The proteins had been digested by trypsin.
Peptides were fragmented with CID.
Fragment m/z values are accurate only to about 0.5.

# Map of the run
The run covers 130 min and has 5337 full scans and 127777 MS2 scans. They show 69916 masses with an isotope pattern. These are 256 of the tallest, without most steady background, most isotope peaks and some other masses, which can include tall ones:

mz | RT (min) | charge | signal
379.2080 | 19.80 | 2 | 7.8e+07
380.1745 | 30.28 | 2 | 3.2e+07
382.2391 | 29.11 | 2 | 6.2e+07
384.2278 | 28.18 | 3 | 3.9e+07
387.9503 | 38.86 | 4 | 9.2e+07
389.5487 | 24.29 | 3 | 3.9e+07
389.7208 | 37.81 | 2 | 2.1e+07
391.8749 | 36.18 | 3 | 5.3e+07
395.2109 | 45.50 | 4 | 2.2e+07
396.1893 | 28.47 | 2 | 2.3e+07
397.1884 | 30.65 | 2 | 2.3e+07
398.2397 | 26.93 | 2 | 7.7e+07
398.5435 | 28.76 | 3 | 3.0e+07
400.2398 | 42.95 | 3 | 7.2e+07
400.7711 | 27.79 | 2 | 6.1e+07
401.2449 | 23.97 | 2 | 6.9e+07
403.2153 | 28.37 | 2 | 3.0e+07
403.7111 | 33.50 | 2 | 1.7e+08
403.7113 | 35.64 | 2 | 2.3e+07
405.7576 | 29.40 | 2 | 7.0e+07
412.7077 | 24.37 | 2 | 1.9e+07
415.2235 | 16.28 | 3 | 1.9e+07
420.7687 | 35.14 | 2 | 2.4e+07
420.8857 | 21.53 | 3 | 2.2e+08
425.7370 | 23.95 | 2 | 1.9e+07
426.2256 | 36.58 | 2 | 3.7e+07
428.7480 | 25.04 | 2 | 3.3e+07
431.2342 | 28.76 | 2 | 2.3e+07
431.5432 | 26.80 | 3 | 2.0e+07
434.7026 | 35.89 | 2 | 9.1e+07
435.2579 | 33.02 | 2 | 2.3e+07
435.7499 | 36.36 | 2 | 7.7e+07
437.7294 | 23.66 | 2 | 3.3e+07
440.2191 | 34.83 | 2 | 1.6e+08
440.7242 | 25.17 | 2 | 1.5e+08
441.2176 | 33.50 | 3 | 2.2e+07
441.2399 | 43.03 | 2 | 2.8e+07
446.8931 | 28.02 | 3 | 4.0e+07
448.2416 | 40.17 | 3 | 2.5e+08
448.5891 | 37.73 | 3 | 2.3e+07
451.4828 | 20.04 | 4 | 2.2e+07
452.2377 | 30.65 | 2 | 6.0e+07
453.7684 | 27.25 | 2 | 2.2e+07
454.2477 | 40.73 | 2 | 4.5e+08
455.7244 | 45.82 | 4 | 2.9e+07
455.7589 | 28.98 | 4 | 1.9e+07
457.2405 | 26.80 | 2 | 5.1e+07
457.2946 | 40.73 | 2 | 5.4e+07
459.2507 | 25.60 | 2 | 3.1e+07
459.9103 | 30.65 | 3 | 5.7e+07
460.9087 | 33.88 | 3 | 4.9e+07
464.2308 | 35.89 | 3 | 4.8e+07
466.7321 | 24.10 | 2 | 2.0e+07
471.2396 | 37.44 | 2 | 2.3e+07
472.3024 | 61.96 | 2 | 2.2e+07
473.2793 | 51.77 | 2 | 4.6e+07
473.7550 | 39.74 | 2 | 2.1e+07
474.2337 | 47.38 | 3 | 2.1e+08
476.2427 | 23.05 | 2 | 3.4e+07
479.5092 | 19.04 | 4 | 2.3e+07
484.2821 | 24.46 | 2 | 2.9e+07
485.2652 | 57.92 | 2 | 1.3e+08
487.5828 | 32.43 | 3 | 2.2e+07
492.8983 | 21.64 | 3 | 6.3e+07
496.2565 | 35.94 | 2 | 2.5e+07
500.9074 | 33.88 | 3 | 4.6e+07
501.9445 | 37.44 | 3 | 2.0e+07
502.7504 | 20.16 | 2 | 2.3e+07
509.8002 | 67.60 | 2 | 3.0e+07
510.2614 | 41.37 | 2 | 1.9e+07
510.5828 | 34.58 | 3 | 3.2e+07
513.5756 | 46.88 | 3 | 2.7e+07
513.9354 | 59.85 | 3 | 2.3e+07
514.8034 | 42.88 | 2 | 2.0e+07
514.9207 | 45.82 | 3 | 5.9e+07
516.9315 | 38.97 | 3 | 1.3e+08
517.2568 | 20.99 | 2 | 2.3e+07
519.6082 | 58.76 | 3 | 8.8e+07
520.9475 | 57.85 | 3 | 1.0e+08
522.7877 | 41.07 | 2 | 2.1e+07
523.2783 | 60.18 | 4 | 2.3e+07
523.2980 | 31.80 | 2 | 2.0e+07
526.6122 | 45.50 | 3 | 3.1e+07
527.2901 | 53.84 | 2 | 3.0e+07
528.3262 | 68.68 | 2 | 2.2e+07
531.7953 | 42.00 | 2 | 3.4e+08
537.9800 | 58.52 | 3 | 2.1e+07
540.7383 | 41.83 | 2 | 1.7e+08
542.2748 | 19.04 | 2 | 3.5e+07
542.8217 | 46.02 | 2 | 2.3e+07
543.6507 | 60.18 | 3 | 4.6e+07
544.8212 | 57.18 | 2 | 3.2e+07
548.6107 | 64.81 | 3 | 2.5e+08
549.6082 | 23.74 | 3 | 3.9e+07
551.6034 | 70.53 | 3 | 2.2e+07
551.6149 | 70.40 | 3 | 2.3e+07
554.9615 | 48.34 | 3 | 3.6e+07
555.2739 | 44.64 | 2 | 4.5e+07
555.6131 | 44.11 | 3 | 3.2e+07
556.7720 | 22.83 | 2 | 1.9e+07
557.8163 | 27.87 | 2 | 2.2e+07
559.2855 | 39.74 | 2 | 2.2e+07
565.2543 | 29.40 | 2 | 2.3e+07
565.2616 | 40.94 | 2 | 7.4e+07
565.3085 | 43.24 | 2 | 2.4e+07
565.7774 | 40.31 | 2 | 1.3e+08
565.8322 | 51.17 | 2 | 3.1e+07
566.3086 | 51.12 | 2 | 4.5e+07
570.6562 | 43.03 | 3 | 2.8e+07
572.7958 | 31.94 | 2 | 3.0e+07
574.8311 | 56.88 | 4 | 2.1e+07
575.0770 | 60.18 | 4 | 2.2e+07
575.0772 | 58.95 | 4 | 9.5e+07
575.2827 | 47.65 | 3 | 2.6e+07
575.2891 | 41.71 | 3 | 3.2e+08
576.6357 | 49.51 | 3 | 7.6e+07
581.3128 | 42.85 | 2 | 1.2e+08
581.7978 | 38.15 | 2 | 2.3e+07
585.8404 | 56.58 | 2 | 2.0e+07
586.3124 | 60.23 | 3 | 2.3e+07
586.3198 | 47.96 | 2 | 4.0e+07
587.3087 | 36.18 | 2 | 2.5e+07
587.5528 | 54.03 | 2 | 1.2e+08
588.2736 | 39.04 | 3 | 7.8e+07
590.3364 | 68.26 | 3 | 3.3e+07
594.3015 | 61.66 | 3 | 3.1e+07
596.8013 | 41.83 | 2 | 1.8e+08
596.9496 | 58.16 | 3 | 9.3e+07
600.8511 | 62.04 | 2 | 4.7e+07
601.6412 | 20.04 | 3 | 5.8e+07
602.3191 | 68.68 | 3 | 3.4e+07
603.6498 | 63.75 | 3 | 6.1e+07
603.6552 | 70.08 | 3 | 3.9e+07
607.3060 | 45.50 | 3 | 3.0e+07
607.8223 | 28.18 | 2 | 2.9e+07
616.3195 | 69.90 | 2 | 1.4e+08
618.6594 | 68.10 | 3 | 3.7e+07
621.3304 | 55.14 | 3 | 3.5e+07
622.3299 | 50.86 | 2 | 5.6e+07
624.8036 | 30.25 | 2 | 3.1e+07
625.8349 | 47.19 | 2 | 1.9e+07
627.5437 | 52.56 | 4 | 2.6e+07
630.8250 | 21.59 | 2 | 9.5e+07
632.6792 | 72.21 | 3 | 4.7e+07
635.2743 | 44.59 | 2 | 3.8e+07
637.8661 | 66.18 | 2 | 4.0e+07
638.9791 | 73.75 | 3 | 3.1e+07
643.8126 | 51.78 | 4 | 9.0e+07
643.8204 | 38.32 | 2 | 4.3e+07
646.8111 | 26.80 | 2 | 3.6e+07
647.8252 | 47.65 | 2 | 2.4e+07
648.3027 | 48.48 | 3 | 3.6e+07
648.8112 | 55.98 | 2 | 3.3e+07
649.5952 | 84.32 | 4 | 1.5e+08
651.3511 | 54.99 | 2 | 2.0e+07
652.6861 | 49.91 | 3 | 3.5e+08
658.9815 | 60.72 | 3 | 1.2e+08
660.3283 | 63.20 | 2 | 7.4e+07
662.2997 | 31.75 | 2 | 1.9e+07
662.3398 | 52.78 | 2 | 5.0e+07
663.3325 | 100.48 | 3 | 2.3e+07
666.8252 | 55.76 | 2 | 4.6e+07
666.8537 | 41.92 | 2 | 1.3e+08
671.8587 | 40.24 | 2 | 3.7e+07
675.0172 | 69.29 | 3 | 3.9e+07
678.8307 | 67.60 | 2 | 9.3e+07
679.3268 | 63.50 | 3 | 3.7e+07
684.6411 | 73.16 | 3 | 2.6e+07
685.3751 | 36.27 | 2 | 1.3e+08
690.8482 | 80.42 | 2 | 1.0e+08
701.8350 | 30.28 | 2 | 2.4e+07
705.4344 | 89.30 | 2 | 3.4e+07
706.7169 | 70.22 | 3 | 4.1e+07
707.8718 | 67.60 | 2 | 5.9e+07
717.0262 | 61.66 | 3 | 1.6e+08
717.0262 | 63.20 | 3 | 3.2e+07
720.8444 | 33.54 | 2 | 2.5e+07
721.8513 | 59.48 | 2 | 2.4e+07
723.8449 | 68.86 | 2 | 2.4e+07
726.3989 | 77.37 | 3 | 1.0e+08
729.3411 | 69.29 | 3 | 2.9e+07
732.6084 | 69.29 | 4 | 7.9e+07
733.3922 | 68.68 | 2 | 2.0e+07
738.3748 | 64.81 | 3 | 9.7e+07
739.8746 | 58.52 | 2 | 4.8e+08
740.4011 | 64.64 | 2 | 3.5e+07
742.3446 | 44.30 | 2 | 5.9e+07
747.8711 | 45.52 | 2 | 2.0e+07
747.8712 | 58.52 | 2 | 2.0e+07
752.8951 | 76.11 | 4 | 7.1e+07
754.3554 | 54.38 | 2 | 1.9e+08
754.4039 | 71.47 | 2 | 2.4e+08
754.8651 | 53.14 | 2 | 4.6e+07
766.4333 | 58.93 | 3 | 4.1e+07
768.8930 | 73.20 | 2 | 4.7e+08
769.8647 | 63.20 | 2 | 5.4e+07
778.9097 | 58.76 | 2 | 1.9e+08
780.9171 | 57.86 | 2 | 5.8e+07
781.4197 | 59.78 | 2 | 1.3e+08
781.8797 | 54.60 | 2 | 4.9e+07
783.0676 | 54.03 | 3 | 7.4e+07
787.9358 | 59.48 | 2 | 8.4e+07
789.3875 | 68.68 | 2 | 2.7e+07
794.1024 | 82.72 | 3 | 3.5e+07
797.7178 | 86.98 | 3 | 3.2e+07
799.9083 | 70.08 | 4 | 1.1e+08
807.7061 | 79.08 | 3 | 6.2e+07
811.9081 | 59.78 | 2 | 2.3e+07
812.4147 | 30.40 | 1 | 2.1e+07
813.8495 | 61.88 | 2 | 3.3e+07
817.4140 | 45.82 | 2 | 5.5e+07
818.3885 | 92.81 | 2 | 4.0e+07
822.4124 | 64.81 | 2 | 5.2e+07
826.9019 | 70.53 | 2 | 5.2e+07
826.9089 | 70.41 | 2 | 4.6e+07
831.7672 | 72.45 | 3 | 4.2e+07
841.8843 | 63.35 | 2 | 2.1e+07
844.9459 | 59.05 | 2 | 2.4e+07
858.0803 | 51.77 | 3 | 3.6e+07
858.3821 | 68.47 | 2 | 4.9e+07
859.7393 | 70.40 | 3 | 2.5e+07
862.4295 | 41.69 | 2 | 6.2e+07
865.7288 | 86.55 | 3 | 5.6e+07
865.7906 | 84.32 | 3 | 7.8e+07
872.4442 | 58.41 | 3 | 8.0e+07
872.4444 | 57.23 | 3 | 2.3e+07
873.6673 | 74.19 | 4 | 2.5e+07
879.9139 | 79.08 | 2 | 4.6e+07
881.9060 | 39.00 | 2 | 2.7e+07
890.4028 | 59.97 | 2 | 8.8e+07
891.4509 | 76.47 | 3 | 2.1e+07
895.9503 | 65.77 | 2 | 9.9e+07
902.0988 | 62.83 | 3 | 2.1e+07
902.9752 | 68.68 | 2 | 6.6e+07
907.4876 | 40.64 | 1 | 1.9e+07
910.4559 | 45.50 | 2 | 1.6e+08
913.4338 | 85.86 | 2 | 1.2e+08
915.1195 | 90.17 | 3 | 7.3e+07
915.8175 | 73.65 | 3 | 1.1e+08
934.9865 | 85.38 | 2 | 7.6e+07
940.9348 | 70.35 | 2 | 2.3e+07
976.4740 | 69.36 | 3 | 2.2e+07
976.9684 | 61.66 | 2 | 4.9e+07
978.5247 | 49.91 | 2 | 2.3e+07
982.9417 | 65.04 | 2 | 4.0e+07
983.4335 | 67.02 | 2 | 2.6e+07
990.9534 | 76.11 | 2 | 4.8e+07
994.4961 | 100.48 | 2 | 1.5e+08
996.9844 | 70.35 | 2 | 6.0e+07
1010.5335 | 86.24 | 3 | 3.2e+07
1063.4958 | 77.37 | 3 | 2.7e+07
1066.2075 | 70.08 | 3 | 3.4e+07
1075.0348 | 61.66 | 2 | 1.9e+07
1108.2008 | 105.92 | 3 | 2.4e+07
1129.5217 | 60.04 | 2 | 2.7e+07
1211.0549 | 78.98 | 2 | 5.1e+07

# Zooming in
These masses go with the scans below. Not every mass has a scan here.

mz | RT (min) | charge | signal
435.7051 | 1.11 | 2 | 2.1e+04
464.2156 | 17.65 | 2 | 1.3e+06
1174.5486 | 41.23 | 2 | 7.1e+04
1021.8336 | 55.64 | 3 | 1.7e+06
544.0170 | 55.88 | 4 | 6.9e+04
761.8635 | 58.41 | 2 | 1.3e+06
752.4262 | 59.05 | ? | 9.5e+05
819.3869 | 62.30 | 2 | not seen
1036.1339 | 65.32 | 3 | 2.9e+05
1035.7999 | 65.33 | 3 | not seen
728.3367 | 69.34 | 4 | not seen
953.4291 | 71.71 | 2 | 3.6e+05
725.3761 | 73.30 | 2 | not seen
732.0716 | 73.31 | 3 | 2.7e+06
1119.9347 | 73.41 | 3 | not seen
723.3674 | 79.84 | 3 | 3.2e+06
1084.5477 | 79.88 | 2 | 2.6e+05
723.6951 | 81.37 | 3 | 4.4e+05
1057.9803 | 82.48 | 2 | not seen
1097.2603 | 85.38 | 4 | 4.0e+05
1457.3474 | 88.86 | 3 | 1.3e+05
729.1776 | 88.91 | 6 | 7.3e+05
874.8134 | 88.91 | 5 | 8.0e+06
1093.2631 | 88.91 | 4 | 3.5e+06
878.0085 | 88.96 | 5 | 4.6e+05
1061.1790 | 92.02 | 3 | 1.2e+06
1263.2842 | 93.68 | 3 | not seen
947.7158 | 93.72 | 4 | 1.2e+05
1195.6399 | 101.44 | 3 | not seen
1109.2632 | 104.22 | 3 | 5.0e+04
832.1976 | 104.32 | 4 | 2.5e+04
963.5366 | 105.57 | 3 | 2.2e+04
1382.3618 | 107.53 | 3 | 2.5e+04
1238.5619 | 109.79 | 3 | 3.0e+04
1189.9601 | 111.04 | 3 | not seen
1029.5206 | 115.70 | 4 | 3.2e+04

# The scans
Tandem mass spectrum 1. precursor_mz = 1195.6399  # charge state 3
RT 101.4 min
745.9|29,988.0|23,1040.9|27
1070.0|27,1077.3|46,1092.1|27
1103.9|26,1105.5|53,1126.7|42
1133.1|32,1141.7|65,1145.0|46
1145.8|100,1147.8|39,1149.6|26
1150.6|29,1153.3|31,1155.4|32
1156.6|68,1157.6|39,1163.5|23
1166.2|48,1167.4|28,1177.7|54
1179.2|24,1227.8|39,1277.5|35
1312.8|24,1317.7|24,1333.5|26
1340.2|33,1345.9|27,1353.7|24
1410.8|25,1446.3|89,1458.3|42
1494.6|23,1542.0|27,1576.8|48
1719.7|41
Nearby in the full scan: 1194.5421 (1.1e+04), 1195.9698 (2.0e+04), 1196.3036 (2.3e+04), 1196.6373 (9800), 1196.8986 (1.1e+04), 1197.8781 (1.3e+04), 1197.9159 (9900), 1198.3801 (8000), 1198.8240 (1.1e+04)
Call: QVVDSAYEVIKLKGYTSWAIGLSVADLAESIMK
Assignment confidence: 60%
Other candidates: another sequence or form (40%)
Assignments: 1070.0 is b19++, 1126.7 is b20++, 1153.3 is y32+++, 1155.4 is b21++, 1163.5 is y11, 1317.7 is a12, 1333.5 is y13, 1340.2 is b25++, 1345.9 is b12, 1719.7 is b32++

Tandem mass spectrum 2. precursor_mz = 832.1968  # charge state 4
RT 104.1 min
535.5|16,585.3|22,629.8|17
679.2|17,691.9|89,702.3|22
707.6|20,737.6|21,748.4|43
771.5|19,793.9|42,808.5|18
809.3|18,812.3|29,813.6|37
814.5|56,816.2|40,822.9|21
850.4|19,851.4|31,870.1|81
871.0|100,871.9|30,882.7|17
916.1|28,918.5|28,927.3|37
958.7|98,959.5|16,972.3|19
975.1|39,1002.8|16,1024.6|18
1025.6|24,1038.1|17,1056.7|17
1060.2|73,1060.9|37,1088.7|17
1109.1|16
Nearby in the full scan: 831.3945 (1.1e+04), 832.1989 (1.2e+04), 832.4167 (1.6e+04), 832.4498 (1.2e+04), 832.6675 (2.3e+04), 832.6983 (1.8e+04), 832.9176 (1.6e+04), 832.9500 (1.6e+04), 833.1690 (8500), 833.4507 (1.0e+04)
Call: ILLLPYVSSELNMIIMLPDEHVELSTVEK
Assignment confidence: 90%
Assignments: 691.9 is y12++, 748.4 is y13++, 793.9 is b14++, 850.4 is b15++, 916.1 is b16++, 927.3 is y16++, 1024.6 is y9-NH3

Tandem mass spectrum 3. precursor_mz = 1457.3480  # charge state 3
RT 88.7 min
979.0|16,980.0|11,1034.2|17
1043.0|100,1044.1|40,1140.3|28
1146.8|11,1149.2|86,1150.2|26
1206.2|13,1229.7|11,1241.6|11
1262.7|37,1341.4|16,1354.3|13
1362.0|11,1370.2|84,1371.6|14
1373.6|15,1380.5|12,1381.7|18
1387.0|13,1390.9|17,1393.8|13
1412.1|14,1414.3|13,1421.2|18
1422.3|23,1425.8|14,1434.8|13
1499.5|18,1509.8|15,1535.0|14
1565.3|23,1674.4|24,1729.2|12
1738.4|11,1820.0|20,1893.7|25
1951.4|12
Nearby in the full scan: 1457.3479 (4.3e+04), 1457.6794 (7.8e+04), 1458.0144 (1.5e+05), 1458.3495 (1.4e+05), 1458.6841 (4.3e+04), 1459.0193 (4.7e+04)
Call: LNEIDFYEAFMEEPMTIPDKPNSEEEIVSFVEEHRR
Assignment confidence: 90%
Assignments: 979.0 is y16++, 1043.0 is y17++, 1149.2 is y19++, 1262.7 is y31+++, 1370.2 is y23++, 1373.6 is b11, 1412.1 is b24-H2O++, 1421.2 is b24++, 1425.8 is y24-H2O++, 1434.8 is y24++, 1499.5 is y25++, 1738.4 is y29++, 1820.0 is y30++, 1893.7 is y31++, 1951.4 is y32++

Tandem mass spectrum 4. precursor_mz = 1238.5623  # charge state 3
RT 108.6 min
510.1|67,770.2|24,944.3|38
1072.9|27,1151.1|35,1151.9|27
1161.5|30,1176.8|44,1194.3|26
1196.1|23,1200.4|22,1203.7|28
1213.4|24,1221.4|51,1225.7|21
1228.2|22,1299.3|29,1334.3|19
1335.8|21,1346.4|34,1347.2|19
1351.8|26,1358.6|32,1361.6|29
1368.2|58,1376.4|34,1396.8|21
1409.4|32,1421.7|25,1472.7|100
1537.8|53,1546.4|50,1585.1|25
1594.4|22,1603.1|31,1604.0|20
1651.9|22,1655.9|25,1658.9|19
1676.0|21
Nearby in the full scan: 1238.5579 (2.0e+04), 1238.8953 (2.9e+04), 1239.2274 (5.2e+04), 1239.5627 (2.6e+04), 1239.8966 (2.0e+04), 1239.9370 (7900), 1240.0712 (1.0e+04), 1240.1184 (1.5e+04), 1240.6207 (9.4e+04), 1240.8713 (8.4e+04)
Call: FMLN(deam)GALTIGTMDGANVEMAEEAGEENFFIFGMR
Assignment confidence: 40%
Other candidates: FMLNGALTIGTMDGANVEMAEEAGEEN(deam)FFIFGMR (5%); another sequence or form (55%)
The peaks do not settle the modification site.
Assignments, taking the likeliest candidate: 510.1 is y4, 770.2 is y6, 944.3 is b9-H2O, 1213.4 is b24++, 1346.4 is y11, 1376.4 is y25++, 1472.7 is b28++, 1546.4 is y13, 1603.1 is b30++, 1676.0 is b31++

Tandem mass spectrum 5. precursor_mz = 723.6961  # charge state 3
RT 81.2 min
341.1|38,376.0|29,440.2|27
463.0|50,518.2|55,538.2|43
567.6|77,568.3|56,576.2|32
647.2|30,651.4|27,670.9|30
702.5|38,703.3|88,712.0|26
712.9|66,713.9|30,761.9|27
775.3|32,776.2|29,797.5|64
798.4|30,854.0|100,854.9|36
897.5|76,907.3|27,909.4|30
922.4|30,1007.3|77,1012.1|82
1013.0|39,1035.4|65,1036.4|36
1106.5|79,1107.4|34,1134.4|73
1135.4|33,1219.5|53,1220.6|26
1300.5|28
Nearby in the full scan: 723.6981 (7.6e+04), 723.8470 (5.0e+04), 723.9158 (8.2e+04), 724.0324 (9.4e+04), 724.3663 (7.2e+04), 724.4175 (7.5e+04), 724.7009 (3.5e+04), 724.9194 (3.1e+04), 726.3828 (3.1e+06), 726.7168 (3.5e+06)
Call: KIEFEQFLPMMQAISNN(deam)K
Assignment confidence: 70%
Other candidates: KIEFEQFLPMMQAISN(deam)NK (30%)
The peaks do not settle the modification site.
Assignments, taking the likeliest candidate: 376.0 is y3, 463.0 is y4, 518.2 is b4, 567.6 is y10++, 576.2 is y5, 647.2 is y6 or b5, 761.9 is y13++ or b12++, 775.3 is y7 or b6, 797.5 is b13++, 854.0 is b14++, 897.5 is b15++, 922.4 is b7, 1012.1 is b17++, 1035.4 is b8, 1036.4 is b8 isotope, 1134.4 is y10, 1135.4 is y10 isotope

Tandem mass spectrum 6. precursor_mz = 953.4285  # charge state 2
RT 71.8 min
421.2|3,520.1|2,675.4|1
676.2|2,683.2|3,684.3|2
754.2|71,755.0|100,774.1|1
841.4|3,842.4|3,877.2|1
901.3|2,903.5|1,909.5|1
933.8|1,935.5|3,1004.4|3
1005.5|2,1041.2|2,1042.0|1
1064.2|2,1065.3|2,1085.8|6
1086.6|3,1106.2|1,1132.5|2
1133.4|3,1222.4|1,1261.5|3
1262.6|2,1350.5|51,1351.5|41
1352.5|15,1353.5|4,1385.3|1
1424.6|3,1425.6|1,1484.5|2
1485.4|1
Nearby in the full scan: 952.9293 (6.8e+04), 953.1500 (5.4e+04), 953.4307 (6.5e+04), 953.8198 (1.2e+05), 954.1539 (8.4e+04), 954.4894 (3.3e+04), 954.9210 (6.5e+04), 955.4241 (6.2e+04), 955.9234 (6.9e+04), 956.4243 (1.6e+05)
Call: MGEYYEQYSAYVFVR as its M+1 isotope
Assignment confidence: 90%
Assignments: 421.2 is y3, 683.2 is y5, 684.3 is y5 isotope, 754.2 is y6, 841.4 is y7, 1004.4 is y8, 1005.5 is y8 isotope, 1132.5 is y9, 1133.4 is b9-H2O, 1222.4 is b10, 1261.5 is y10, 1262.6 is y10 isotope, 1424.6 is y11, 1425.6 is y11 isotope, 1484.5 is b12, 1485.4 is b12 isotope

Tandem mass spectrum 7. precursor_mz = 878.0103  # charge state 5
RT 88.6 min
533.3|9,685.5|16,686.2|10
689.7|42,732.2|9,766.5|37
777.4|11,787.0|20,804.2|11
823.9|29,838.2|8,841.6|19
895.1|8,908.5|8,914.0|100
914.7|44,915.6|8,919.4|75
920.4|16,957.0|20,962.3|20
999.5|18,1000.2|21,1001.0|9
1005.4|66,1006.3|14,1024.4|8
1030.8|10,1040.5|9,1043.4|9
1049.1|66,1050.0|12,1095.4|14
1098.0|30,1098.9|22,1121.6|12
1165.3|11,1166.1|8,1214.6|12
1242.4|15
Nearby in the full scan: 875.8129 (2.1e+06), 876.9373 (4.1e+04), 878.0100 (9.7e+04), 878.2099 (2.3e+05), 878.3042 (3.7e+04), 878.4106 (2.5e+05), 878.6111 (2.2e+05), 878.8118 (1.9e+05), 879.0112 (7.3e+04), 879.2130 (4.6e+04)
Call: LNEIDFYEAFMEEPM(ox)TIPDKPNSEEEIVSFVEEHRR
Assignment confidence: 50%
Other candidates: LNEIDFYEAFM(ox)EEPMTIPDKPNSEEEIVSFVEEHRR (40%)
The peaks do not settle the modification site.
Assignments, taking the likeliest candidate: 732.2 is b6, 766.5 is y19+++, 804.2 is y20+++, 895.1 is b7, 919.4 is y23+++, 962.3 is y24+++, 1005.4 is y25+++, 1024.4 is b8, 1049.1 is y26+++, 1095.4 is b9, 1098.0 is y27+++, 1121.6 is y28+++, 1214.6 is a10, 1242.4 is b10

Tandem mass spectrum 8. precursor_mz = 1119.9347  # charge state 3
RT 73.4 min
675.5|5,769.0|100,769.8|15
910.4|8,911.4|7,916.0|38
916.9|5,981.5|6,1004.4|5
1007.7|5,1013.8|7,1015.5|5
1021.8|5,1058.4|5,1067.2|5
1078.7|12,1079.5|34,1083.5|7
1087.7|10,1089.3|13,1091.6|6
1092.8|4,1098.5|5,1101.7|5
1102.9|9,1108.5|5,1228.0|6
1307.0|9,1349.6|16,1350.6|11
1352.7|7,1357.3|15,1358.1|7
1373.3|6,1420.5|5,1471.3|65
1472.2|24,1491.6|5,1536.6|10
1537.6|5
Call: YGVGPGITSASVVANYPFKVPGPPGTPQVTAVTK as its M+1 isotope
Assignment confidence: 30%
Other candidates: another sequence or form (70%)
Assignments: 769.0 is b16++, 1004.4 is b20++, 1089.3 is b12, 1098.5 is y11, 1307.0 is y26++, 1349.6 is y14, 1350.6 is y14 isotope, 1357.3 is y27++, 1536.6 is b16, 1537.6 is b16 isotope

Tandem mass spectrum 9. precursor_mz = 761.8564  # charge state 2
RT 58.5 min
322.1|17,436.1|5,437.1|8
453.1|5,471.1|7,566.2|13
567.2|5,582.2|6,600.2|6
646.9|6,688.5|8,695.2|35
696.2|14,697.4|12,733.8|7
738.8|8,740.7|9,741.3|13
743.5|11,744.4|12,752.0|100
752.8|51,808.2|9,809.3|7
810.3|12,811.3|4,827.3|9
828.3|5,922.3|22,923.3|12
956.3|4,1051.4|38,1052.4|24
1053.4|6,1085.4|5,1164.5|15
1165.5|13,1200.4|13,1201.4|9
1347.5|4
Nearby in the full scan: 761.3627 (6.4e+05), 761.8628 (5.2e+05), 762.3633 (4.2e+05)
Call: AGTQIENIEEDFR as its M+1 isotope
Assignment confidence: 85%
Other candidates: AGTQIEN(deam)IEEDFR (5%)
Assignments, taking the likeliest candidate: 322.1 is y2, 437.1 is y3, 453.1 is b5-H2O, 471.1 is b5, 566.2 is y4, 567.2 is y4 isotope, 582.2 is b6-H2O, 600.2 is b6, 646.9 is y10++, 695.2 is y5, 752.0 is precursor-H2O++, 808.2 is y6, 810.3 is b8-NH3, 811.3 is b8-NH3 isotope, 827.3 is b8, 828.3 is b8 isotope, 922.3 is y7, 923.3 is y7 isotope, 956.3 is b9, 1051.4 is y8, 1052.4 is y8 isotope, 1085.4 is b10, 1164.5 is y9, 1165.5 is y9 isotope, 1200.4 is b11, 1201.4 is b11 isotope, 1347.5 is b12

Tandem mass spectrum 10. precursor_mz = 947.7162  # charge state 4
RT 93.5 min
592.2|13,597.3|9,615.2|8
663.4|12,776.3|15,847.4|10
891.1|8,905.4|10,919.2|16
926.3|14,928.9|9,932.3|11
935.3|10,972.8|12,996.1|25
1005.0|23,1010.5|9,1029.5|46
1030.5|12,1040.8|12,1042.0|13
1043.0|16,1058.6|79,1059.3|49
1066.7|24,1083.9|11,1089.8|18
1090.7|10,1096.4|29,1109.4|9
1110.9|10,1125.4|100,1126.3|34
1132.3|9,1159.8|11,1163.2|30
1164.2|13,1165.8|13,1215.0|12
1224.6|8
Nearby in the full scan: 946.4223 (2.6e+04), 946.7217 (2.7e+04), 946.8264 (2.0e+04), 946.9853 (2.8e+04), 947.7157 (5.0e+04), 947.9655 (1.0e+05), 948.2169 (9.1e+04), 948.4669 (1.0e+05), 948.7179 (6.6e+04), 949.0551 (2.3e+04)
Call: GLMISLSTDDPMQFHFTKEPLMEEYAIAAQVFK
Assignment confidence: 99%
Assignments: 592.2 is y5, 597.3 is b6-H2O, 615.2 is b6, 663.4 is y6, 776.3 is y7, 847.4 is y8, 919.2 is y23+++, 1010.5 is y9, 1029.5 is y26+++, 1089.8 is b19++ or b29+++, 1125.4 is y29+++, 1163.2 is y30+++

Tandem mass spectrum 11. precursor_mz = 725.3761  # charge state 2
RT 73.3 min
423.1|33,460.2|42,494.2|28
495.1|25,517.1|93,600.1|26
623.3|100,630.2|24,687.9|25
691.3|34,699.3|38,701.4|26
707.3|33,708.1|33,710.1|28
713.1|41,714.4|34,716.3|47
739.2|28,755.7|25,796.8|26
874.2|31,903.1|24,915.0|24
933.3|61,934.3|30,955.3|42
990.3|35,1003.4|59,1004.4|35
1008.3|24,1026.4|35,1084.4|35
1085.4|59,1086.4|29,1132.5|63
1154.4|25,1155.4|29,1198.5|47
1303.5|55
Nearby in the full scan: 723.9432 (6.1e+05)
Call: GFIEEDELGSILK
Assignment confidence: 99%
Assignments: 460.2 is y4, 517.1 is y5, 623.3 is y11++, 630.2 is y6, 687.9 is y12-H2O++, 691.3 is b6, 716.3 is precursor-H2O++, 933.3 is b8, 934.3 is b8 isotope, 990.3 is b9, 1003.4 is y9, 1004.4 is y9 isotope, 1132.5 is y10, 1303.5 is b12

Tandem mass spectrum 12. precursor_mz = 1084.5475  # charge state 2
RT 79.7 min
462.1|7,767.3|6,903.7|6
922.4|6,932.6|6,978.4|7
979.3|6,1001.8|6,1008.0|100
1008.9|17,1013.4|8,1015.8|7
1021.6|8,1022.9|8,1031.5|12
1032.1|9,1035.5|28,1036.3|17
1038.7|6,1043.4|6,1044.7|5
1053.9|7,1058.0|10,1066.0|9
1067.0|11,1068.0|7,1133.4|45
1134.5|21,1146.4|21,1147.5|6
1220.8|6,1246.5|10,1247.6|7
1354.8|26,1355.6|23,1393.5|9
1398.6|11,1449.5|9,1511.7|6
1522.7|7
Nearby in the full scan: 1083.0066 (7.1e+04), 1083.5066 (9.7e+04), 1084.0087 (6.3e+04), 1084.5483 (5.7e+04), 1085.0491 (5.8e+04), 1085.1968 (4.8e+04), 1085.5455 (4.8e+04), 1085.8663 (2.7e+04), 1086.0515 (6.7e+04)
Call: KIEFEQFLPMMQAISNNK
Assignment confidence: 90%
Assignments: 462.1 is y4, 922.4 is b7, 1035.5 is b8, 1036.3 is y9, 1133.4 is y10, 1134.5 is y10 isotope, 1246.5 is y11, 1247.6 is y11 isotope, 1393.5 is y12, 1522.7 is b12

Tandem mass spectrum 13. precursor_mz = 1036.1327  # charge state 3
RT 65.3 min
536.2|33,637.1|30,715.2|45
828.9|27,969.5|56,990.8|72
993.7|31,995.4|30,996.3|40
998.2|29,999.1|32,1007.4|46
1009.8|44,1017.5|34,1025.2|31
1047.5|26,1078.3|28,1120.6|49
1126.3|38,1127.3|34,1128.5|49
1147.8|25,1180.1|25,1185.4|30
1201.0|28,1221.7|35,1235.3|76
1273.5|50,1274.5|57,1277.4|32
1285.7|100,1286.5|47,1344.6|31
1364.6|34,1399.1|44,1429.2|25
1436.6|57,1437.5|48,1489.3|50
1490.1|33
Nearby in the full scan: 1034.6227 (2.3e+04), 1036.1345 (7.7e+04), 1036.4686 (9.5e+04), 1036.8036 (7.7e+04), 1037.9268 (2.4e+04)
Call: KYQEDFENMKDQIYFMQTETPEYK as its M+1 isotope
Assignment confidence: 80%
Other candidates: another sequence or form (20%)
Assignments: 536.2 is y4, 637.1 is y5, 990.8 is b15++, 995.4 is y8, 1126.3 is y9, 1127.3 is y9 isotope, 1147.8 is y18++, 1185.4 is b9, 1221.7 is y19++, 1235.3 is b19++, 1273.5 is y10, 1285.7 is b20++, 1436.6 is y11, 1437.5 is y11 isotope, 1489.3 is y23++

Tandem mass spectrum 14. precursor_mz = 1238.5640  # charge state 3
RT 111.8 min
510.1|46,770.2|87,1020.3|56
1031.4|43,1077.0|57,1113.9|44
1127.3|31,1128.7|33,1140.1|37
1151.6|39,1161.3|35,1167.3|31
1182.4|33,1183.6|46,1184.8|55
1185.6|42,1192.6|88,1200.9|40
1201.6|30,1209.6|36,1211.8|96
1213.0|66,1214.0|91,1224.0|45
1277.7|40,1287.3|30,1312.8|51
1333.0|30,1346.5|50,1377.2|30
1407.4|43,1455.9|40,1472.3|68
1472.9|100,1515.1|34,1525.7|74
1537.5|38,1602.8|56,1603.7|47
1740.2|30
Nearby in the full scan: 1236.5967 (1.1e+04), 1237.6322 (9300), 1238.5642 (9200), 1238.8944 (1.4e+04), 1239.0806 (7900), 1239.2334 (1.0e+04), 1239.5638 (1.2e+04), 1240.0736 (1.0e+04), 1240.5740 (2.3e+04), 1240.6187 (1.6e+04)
Call: FMLN(deam)GALTIGTMDGANVEMAEEAGEENFFIFGMR
Assignment confidence: 20%
Other candidates: FMLNGALTIGTMDGAN(deam)VEMAEEAGEENFFIFGMR (20%); FMLNGALTIGTMDGANVEMAEEAGEENFFIFGMR as its M+1 isotope (15%); another sequence or form (45%)
Assignments, taking the likeliest candidate: 510.1 is y4, 770.2 is y6, 1020.3 is b20++, 1031.4 is y8, 1140.1 is b22-H2O++, 1184.8 is b23++, 1277.7 is b25++, 1346.5 is y11, 1472.9 is b28++, 1602.8 is b30++

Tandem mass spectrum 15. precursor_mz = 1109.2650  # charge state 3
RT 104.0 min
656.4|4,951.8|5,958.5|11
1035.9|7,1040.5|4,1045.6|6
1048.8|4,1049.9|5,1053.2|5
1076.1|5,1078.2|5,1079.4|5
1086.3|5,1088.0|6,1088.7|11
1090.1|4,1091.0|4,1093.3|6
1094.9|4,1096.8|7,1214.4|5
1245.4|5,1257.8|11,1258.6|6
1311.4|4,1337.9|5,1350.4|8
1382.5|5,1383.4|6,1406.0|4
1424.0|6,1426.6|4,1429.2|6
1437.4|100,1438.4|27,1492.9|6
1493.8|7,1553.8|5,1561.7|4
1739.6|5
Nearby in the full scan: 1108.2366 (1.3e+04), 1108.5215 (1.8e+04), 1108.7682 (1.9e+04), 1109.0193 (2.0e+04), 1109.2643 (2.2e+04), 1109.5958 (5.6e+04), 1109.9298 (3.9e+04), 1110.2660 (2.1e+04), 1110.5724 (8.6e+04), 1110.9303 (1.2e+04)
Call: ILLLPYVSSELNMIIMLPDEHVELSTVEK
Assignment confidence: 90%
Assignments: 958.5 is y25+++ or a9, 1214.4 is y21++, 1257.8 is y22++, 1437.4 is y25++, 1493.8 is y26++

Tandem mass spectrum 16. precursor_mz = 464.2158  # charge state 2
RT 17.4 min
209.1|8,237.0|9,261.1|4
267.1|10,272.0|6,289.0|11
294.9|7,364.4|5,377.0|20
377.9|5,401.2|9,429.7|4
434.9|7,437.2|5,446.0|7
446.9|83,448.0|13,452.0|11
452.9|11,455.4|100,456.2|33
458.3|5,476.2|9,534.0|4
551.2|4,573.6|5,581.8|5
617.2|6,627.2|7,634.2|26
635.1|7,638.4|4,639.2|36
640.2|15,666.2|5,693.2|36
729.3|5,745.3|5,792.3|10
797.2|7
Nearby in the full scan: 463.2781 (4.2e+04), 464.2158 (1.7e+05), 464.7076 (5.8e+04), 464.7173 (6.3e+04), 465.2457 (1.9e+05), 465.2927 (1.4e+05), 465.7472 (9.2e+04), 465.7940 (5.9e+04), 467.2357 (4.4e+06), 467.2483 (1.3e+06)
Call: C(cam)QYVTEK
Assignment confidence: 80%
Other candidates: another sequence or form (20%)
Assignments: 261.1 is a2, 272.0 is b2-NH3, 289.0 is b2, 377.0 is y3, 377.9 is y3 isotope, 434.9 is b3-NH3, 452.0 is b3, 455.4 is precursor-H2O++, 476.2 is y4, 534.0 is b4-NH3, 551.2 is b4, 634.2 is b5-H2O, 639.2 is y5, 640.2 is y5 isotope

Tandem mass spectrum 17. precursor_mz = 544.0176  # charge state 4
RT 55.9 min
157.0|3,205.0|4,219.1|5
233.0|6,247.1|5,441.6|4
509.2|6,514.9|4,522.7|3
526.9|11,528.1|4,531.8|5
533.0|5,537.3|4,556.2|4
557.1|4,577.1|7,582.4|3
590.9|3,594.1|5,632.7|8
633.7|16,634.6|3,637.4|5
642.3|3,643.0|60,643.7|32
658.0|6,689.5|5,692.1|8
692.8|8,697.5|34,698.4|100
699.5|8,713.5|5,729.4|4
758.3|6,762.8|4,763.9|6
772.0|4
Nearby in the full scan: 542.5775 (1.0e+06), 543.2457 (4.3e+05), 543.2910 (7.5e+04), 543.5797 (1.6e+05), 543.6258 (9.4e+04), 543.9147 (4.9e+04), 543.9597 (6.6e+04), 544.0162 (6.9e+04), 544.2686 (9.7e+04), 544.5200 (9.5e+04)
Call: unknown

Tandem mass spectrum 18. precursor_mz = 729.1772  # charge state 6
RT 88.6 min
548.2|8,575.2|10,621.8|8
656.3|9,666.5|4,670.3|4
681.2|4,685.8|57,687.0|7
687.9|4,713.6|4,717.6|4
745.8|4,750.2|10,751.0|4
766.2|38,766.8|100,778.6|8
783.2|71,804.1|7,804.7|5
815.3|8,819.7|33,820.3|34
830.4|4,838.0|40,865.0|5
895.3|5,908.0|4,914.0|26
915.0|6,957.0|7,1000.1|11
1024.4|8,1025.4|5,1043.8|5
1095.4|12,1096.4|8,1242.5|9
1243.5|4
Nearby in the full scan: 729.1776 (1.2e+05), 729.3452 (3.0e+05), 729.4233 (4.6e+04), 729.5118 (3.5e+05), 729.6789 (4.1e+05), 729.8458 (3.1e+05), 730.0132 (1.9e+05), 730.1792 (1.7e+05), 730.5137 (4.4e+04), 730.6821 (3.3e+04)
Call: LNEIDFYEAFMEEPMTIPDKPNSEEEIVSFVEEHRR
Assignment confidence: 90%
Assignments: 766.8 is y19+++, 838.0 is y21+++, 895.3 is b7, 914.0 is y23+++, 1000.1 is y25+++, 1024.4 is b8, 1025.4 is b8 isotope, 1095.4 is b9, 1096.4 is b9 isotope, 1242.5 is b10, 1243.5 is b10 isotope

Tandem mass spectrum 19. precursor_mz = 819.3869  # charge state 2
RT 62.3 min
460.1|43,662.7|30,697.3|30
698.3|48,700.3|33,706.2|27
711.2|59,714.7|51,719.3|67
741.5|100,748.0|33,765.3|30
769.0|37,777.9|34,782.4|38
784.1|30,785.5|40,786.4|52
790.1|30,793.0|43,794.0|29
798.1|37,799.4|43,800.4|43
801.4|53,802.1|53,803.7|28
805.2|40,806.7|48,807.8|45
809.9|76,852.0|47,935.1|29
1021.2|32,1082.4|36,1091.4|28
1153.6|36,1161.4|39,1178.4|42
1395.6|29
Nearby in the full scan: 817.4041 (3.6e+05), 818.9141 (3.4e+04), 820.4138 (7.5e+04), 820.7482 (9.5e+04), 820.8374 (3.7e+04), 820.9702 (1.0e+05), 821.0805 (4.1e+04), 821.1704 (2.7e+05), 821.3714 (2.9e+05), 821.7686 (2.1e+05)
Call: GVLSQAMVMCASSPEK
Assignment confidence: 65%
Other candidates: another sequence or form (35%)
Assignments: 460.1 is y4, 741.5 is y14++, 786.4 is b8, 809.9 is precursor-H2O++, 852.0 is y8, 1082.4 is y10, 1091.4 is b11, 1153.6 is y11, 1178.4 is b12

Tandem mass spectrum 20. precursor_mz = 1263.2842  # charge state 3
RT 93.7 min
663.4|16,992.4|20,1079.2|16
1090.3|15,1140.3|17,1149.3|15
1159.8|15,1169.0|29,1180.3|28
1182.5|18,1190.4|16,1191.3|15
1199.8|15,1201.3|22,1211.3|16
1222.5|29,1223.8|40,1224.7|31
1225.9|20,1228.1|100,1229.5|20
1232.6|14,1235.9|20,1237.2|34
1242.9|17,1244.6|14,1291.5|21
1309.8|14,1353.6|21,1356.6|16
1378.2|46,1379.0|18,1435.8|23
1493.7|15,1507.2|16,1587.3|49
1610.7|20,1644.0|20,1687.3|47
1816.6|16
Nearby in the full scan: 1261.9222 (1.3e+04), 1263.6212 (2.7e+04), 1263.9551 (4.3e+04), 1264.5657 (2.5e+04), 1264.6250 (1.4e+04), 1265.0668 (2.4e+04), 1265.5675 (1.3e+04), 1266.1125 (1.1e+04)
Call: GLMISLSTDDPMQFHFTKEPLMEEYAIAAQVFK
Assignment confidence: 90%
Assignments: 663.4 is y6, 1244.6 is y32+++ or b12-NH3, 1378.2 is y23++, 1435.8 is y24++, 1493.7 is y25++, 1507.2 is b26++, 1587.3 is y27++, 1644.0 is y28++, 1687.3 is y29++

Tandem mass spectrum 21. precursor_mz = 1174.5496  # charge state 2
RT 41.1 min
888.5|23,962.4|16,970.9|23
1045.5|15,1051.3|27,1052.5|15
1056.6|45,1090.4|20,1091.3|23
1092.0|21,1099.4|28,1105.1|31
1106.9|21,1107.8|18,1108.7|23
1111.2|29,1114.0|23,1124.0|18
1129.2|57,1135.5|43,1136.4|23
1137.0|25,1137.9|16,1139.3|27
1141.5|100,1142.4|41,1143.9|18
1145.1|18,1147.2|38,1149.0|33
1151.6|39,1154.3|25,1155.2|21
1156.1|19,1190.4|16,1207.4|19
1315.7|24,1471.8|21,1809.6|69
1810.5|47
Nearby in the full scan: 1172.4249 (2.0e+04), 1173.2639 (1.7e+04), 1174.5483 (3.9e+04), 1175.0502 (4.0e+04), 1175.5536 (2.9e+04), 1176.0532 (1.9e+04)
Call: APPAAMPSTSTEGVTGTSTEAQEK
Assignment confidence: 90%
Assignments: 970.9 is y19++, 1051.3 is y10, 1052.5 is y10 isotope, 1090.4 is y22++, 1139.3 is y23++, 1141.5 is b12, 1142.4 is b12 isotope, 1190.4 is y12-NH3, 1207.4 is y12, 1809.6 is y18, 1810.5 is y18 isotope

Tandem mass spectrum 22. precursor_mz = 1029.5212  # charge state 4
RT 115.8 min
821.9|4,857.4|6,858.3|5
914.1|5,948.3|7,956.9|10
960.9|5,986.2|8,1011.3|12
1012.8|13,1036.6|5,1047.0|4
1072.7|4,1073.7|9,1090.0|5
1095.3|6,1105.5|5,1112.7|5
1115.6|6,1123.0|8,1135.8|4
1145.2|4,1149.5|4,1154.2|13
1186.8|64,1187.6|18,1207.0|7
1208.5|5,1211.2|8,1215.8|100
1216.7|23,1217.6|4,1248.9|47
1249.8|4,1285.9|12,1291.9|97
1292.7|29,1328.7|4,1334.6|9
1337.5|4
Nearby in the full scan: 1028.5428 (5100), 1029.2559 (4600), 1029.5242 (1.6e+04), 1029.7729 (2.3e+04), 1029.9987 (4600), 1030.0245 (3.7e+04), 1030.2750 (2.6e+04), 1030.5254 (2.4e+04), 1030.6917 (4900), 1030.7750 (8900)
Call: LEEVSPDVVSQVLHYLYTSEIALDEASVQDLFAAAHR
Assignment confidence: 90%
Assignments: 1072.7 is y20++, 1154.2 is y21++, 1186.8 is y32+++, 1215.8 is y33+++, 1248.9 is y34+++, 1285.9 is y12 or y35-H2O+++, 1291.9 is y35+++ or y23++

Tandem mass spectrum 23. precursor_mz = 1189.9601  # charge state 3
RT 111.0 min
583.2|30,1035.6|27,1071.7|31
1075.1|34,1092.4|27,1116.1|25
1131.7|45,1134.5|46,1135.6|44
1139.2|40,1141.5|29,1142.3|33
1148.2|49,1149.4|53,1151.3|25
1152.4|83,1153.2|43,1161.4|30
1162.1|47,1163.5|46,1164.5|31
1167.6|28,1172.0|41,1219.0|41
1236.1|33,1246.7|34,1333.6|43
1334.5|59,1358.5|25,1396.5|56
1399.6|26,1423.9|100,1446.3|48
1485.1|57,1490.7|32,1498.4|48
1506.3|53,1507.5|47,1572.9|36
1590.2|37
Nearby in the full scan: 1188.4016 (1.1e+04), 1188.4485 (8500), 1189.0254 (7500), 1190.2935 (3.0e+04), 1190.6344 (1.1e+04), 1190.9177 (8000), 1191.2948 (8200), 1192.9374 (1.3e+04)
Call: (pyro)-QVVDSAYEVIKLKGYTSWAIGLSVADLAESIMK
Assignment confidence: 60%
Other candidates: another sequence or form (40%)
Assignments: 583.2 is b6, 1141.5 is b32+++, 1163.5 is y11, 1164.5 is y11 isotope, 1246.7 is b23++, 1333.6 is y13

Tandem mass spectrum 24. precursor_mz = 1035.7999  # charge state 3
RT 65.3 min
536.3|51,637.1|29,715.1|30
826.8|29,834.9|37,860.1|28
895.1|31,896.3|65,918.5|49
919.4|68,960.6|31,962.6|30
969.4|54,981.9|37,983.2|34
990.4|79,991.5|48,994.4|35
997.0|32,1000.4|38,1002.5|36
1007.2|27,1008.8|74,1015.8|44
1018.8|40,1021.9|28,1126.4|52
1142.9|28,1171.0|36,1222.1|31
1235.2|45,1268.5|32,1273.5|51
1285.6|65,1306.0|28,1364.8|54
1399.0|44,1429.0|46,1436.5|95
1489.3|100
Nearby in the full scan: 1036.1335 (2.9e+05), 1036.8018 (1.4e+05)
Call: KYQEDFENMKDQIYFMQTETPEYK
Assignment confidence: 90%
Assignments: 536.3 is y4, 637.1 is y5, 715.1 is b11++, 826.8 is b13-NH3++ or b13-H2O++, 990.4 is b15++, 1126.4 is y9, 1235.2 is b19++, 1273.5 is y10, 1285.6 is b20++, 1436.5 is y11, 1489.3 is y23++

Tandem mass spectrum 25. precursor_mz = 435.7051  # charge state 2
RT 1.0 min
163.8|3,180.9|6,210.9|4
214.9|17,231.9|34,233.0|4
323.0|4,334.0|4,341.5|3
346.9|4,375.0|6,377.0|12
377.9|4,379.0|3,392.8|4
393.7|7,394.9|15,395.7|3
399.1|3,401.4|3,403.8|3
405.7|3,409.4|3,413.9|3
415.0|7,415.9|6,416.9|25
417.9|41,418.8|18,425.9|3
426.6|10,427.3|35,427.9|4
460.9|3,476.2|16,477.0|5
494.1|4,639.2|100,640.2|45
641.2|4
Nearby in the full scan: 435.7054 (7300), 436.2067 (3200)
Call: CQYVTEK
Assignment confidence: 85%
Other candidates: another sequence or form (15%)
Assignments: 214.9 is b2-NH3, 231.9 is b2, 377.0 is y3 or b3-H2O, 394.9 is b3, 426.6 is precursor-H2O++, 476.2 is y4, 494.1 is b4, 639.2 is y5, 640.2 is y5 isotope

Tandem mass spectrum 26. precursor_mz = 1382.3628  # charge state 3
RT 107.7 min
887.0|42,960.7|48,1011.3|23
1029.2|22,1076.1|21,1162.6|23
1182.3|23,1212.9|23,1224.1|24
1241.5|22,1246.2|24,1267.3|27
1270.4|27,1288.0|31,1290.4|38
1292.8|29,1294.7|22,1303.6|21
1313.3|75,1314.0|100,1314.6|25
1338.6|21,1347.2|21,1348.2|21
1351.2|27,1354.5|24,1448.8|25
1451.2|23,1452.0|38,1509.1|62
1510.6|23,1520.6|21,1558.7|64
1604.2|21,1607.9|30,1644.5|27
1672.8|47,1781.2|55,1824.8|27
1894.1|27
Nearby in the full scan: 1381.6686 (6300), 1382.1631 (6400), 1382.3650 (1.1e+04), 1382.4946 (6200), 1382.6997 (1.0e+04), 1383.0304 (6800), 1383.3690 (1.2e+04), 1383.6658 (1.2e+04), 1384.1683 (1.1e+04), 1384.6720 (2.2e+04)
Call: NPFLITDEVVDYISGGGFSN(deam)VFPRPPYQEEAVAQFLK
Assignment confidence: 25%
Other candidates: another sequence or form (75%)
Assignments: 887.0 is y15++, 960.7 is y16++, 1162.6 is y10, 1212.9 is y21++, 1241.5 is y22++, 1270.4 is y23++, 1313.3 is y24++ or b24++, 1452.0 is y26++, 1509.1 is y27++, 1558.7 is y28++, 1672.8 is y30++, 1781.2 is y32++, 1894.1 is y34++

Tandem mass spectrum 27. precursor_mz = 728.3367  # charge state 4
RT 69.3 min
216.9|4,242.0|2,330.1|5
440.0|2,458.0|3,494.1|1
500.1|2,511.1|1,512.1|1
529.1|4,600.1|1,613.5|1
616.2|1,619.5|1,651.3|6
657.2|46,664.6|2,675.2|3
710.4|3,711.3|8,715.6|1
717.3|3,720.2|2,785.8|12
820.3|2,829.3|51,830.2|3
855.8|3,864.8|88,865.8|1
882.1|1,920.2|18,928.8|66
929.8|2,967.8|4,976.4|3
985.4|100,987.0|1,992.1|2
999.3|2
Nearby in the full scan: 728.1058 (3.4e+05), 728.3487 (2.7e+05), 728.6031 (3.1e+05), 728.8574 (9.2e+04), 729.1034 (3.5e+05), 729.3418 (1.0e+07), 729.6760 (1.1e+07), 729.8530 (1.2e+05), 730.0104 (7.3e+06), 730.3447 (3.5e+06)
Call: (pyro)-QIDQEKSELQASLEEAEASLEHEEGK
Assignment confidence: 90%
Assignments: 657.2 is y18+++, 710.4 is y6-H2O, 711.3 is y6-NH3, 785.8 is y14++, 829.3 is y15++, 864.8 is y16++, 920.2 is y17-H2O++, 928.8 is y17++, 976.4 is y18-H2O++, 985.4 is y18++

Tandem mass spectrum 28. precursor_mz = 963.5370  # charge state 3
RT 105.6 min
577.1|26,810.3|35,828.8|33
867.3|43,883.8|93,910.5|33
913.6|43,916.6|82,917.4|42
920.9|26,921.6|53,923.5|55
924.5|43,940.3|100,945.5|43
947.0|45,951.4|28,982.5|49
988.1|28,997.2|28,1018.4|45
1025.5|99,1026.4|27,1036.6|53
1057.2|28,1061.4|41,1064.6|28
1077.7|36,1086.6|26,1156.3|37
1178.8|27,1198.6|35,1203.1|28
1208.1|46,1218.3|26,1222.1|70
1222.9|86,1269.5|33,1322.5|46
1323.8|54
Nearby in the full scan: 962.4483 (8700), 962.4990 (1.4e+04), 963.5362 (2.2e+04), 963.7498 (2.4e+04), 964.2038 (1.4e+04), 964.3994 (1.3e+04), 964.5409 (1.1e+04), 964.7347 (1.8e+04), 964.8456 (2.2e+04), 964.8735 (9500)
Call: IQNPVAFLSSVLPSLPSIPPTNAMGLPK
Assignment confidence: 90%
Assignments: 810.3 is y16++, 916.6 is y18++, 951.4 is y19-H2O++ or y19-NH3++, 1025.5 is y10, 1026.4 is y10 isotope, 1057.2 is b10, 1218.3 is y24++, 1269.5 is b12, 1322.5 is y13

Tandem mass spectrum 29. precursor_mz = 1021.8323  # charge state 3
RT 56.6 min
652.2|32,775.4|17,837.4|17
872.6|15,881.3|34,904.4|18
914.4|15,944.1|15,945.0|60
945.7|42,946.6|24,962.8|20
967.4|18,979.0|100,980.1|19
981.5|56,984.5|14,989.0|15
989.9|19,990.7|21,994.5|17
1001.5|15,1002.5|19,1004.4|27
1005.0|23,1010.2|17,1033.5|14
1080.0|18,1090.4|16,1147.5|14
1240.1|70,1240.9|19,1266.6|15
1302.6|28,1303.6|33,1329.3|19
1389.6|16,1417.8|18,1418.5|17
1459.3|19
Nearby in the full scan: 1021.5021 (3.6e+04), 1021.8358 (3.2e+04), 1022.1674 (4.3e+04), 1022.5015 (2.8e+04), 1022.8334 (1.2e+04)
Call: QTPEEPPKEAPPEDQSPTAEEPTGIFLK as its M+1 isotope
Assignment confidence: 75%
Other candidates: QTPEEPPKEAPPEDQ(deam)SPTAEEPTGIFLK (15%); another sequence or form (10%)
Assignments, taking the likeliest candidate: 652.2 is y12++, 775.4 is y7, 837.4 is b15++, 881.3 is y16++ or b16++, 904.4 is y8, 945.0 is y26+++, 979.0 is y27+++ or y18++, 1005.0 is y19-H2O++, 1033.5 is y9, 1080.0 is b20++, 1090.4 is b10-NH3, 1240.1 is y23++, 1302.6 is y12, 1389.6 is y13

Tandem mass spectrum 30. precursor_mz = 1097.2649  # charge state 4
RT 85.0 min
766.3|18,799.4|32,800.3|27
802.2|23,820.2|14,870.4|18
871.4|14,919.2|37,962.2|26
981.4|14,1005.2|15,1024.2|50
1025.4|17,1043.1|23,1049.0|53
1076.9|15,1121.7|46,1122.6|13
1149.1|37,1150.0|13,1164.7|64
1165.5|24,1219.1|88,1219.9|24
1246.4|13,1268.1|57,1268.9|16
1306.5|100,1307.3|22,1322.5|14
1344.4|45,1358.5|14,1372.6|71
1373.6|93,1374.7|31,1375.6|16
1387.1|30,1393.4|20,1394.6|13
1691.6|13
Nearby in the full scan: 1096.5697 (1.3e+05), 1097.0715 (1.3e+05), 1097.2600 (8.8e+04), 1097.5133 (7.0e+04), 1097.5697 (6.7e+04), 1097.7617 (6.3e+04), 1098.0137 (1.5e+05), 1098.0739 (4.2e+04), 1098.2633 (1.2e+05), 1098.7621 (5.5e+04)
Relative to scan 3, this peptide measures about 16.01 Da heavier. The peaks in common include that scan's b11 and y19++. Moved by the same mass, divided by the ion's charge: scan 3's y31+++ to 1268.1.
Call: LNEIDFYEAFMEEPM(ox)TIPDKPNSEEEIVSFVEEHRR
Assignment confidence: 50%
Other candidates: LNEIDFYEAFM(ox)EEPMTIPDKPNSEEEIVSFVEEHRR (40%)
The peaks do not settle the modification site.
Assignments, taking the likeliest candidate: 919.2 is y23+++, 962.2 is y24+++, 1005.2 is y25+++, 1024.2 is b8, 1025.4 is b8 isotope, 1043.1 is y17++ or y26-H2O+++, 1049.0 is y26+++, 1121.7 is y28+++, 1149.1 is y19++, 1164.7 is y29+++, 1219.1 is y30+++, 1268.1 is y31+++, 1306.5 is y32+++, 1344.4 is y33+++, 1373.6 is b11, 1374.7 is b11 isotope, 1387.1 is y34+++

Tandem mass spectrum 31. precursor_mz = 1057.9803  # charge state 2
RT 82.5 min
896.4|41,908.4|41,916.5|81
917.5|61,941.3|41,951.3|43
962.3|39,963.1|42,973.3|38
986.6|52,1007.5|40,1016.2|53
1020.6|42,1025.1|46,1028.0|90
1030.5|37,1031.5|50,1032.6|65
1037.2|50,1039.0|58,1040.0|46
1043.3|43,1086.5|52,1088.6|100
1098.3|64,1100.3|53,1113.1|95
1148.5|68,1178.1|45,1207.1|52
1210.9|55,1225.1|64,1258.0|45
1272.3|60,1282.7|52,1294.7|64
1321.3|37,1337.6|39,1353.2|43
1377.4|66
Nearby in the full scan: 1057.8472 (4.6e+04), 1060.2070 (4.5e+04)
Call: GYMSWITQGEVMDVDDLR
Assignment confidence: 60%
Other candidates: another sequence or form (40%)
Assignments: 962.3 is y8, 1148.5 is y10, 1377.4 is y12

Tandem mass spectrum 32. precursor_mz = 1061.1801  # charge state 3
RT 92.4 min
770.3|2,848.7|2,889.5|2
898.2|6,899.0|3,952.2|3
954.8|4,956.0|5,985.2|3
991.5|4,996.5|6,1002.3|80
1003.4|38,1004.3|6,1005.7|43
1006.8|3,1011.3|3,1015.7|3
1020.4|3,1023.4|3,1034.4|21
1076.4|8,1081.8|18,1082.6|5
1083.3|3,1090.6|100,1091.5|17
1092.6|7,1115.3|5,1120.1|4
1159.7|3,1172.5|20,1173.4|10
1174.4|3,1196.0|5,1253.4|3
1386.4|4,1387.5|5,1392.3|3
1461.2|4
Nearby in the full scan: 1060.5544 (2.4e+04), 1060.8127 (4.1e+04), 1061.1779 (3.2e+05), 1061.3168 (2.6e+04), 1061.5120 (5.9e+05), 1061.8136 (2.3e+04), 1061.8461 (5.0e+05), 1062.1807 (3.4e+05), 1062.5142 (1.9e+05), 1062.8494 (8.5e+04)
Call: TPIPWLSSGEHVDYNVDVGIPLDGETEEL
Assignment confidence: 90%
Assignments: 848.7 is b15++, 956.0 is b17++, 1002.3 is y9, 1003.4 is y9 isotope, 1005.7 is b18++, 1034.4 is b19++, 1081.8 is b20-H2O++ or b20-NH3++, 1090.6 is b20++, 1115.3 is y10, 1172.5 is y11, 1173.4 is y11 isotope, 1386.4 is y13, 1461.2 is b27++

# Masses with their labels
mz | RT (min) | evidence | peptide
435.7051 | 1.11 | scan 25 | CQYVTEK
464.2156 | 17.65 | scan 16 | C(cam)QYVTEK (uncertain)
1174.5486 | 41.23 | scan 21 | APPAAMPSTSTEGVTGTSTEAQEK
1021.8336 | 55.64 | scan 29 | QTPEEPPKEAPPEDQSPTAEEPTGIFLK as its M+1 isotope (modification uncertain)
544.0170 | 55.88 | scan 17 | no label
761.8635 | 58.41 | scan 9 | AGTQIENIEEDFR as its M+1 isotope (modification uncertain)
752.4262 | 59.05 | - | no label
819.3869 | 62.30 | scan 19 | GVLSQAMVMCASSPEK (uncertain)
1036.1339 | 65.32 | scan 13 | KYQEDFENMKDQIYFMQTETPEYK as its M+1 isotope (uncertain)
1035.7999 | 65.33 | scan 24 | KYQEDFENMKDQIYFMQTETPEYK
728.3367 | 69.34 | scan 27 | (pyro)-QIDQEKSELQASLEEAEASLEHEEGK
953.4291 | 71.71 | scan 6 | MGEYYEQYSAYVFVR as its M+1 isotope
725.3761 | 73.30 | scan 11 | GFIEEDELGSILK
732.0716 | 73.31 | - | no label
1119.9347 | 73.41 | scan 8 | YGVGPGITSASVVANYPFKVPGPPGTPQVTAVTK as its M+1 isotope (only a guess)
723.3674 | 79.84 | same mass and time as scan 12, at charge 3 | KIEFEQFLPMMQAISNNK
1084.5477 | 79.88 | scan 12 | KIEFEQFLPMMQAISNNK
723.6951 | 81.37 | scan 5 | KIEFEQFLPMMQAISNN(deam)K (site uncertain)
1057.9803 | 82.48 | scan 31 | GYMSWITQGEVMDVDDLR (uncertain)
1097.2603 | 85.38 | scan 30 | LNEIDFYEAFMEEPM(ox)TIPDKPNSEEEIVSFVEEHRR (site uncertain)
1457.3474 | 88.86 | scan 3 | LNEIDFYEAFMEEPMTIPDKPNSEEEIVSFVEEHRR
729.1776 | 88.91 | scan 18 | LNEIDFYEAFMEEPMTIPDKPNSEEEIVSFVEEHRR
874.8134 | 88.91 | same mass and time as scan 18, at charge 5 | LNEIDFYEAFMEEPMTIPDKPNSEEEIVSFVEEHRR
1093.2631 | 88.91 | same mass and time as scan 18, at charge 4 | LNEIDFYEAFMEEPMTIPDKPNSEEEIVSFVEEHRR
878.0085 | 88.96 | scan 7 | LNEIDFYEAFMEEPM(ox)TIPDKPNSEEEIVSFVEEHRR (site uncertain)
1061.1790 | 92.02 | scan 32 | TPIPWLSSGEHVDYNVDVGIPLDGETEEL
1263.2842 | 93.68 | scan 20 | GLMISLSTDDPMQFHFTKEPLMEEYAIAAQVFK
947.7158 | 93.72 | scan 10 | GLMISLSTDDPMQFHFTKEPLMEEYAIAAQVFK
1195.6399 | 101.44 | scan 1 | QVVDSAYEVIKLKGYTSWAIGLSVADLAESIMK (uncertain)
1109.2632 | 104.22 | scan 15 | ILLLPYVSSELNMIIMLPDEHVELSTVEK
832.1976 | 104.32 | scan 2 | ILLLPYVSSELNMIIMLPDEHVELSTVEK
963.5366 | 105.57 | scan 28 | IQNPVAFLSSVLPSLPSIPPTNAMGLPK
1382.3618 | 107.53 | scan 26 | NPFLITDEVVDYISGGGFSN(deam)VFPRPPYQEEAVAQFLK (only a guess)
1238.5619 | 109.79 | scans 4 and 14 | FMLN(deam)GALTIGTMDGANVEMAEEAGEENFFIFGMR (only a guess)
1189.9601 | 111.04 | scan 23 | (pyro)-QVVDSAYEVIKLKGYTSWAIGLSVADLAESIMK (uncertain)
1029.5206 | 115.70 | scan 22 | LEEVSPDVVSQVLHYLYTSEIALDEASVQDLFAAAHR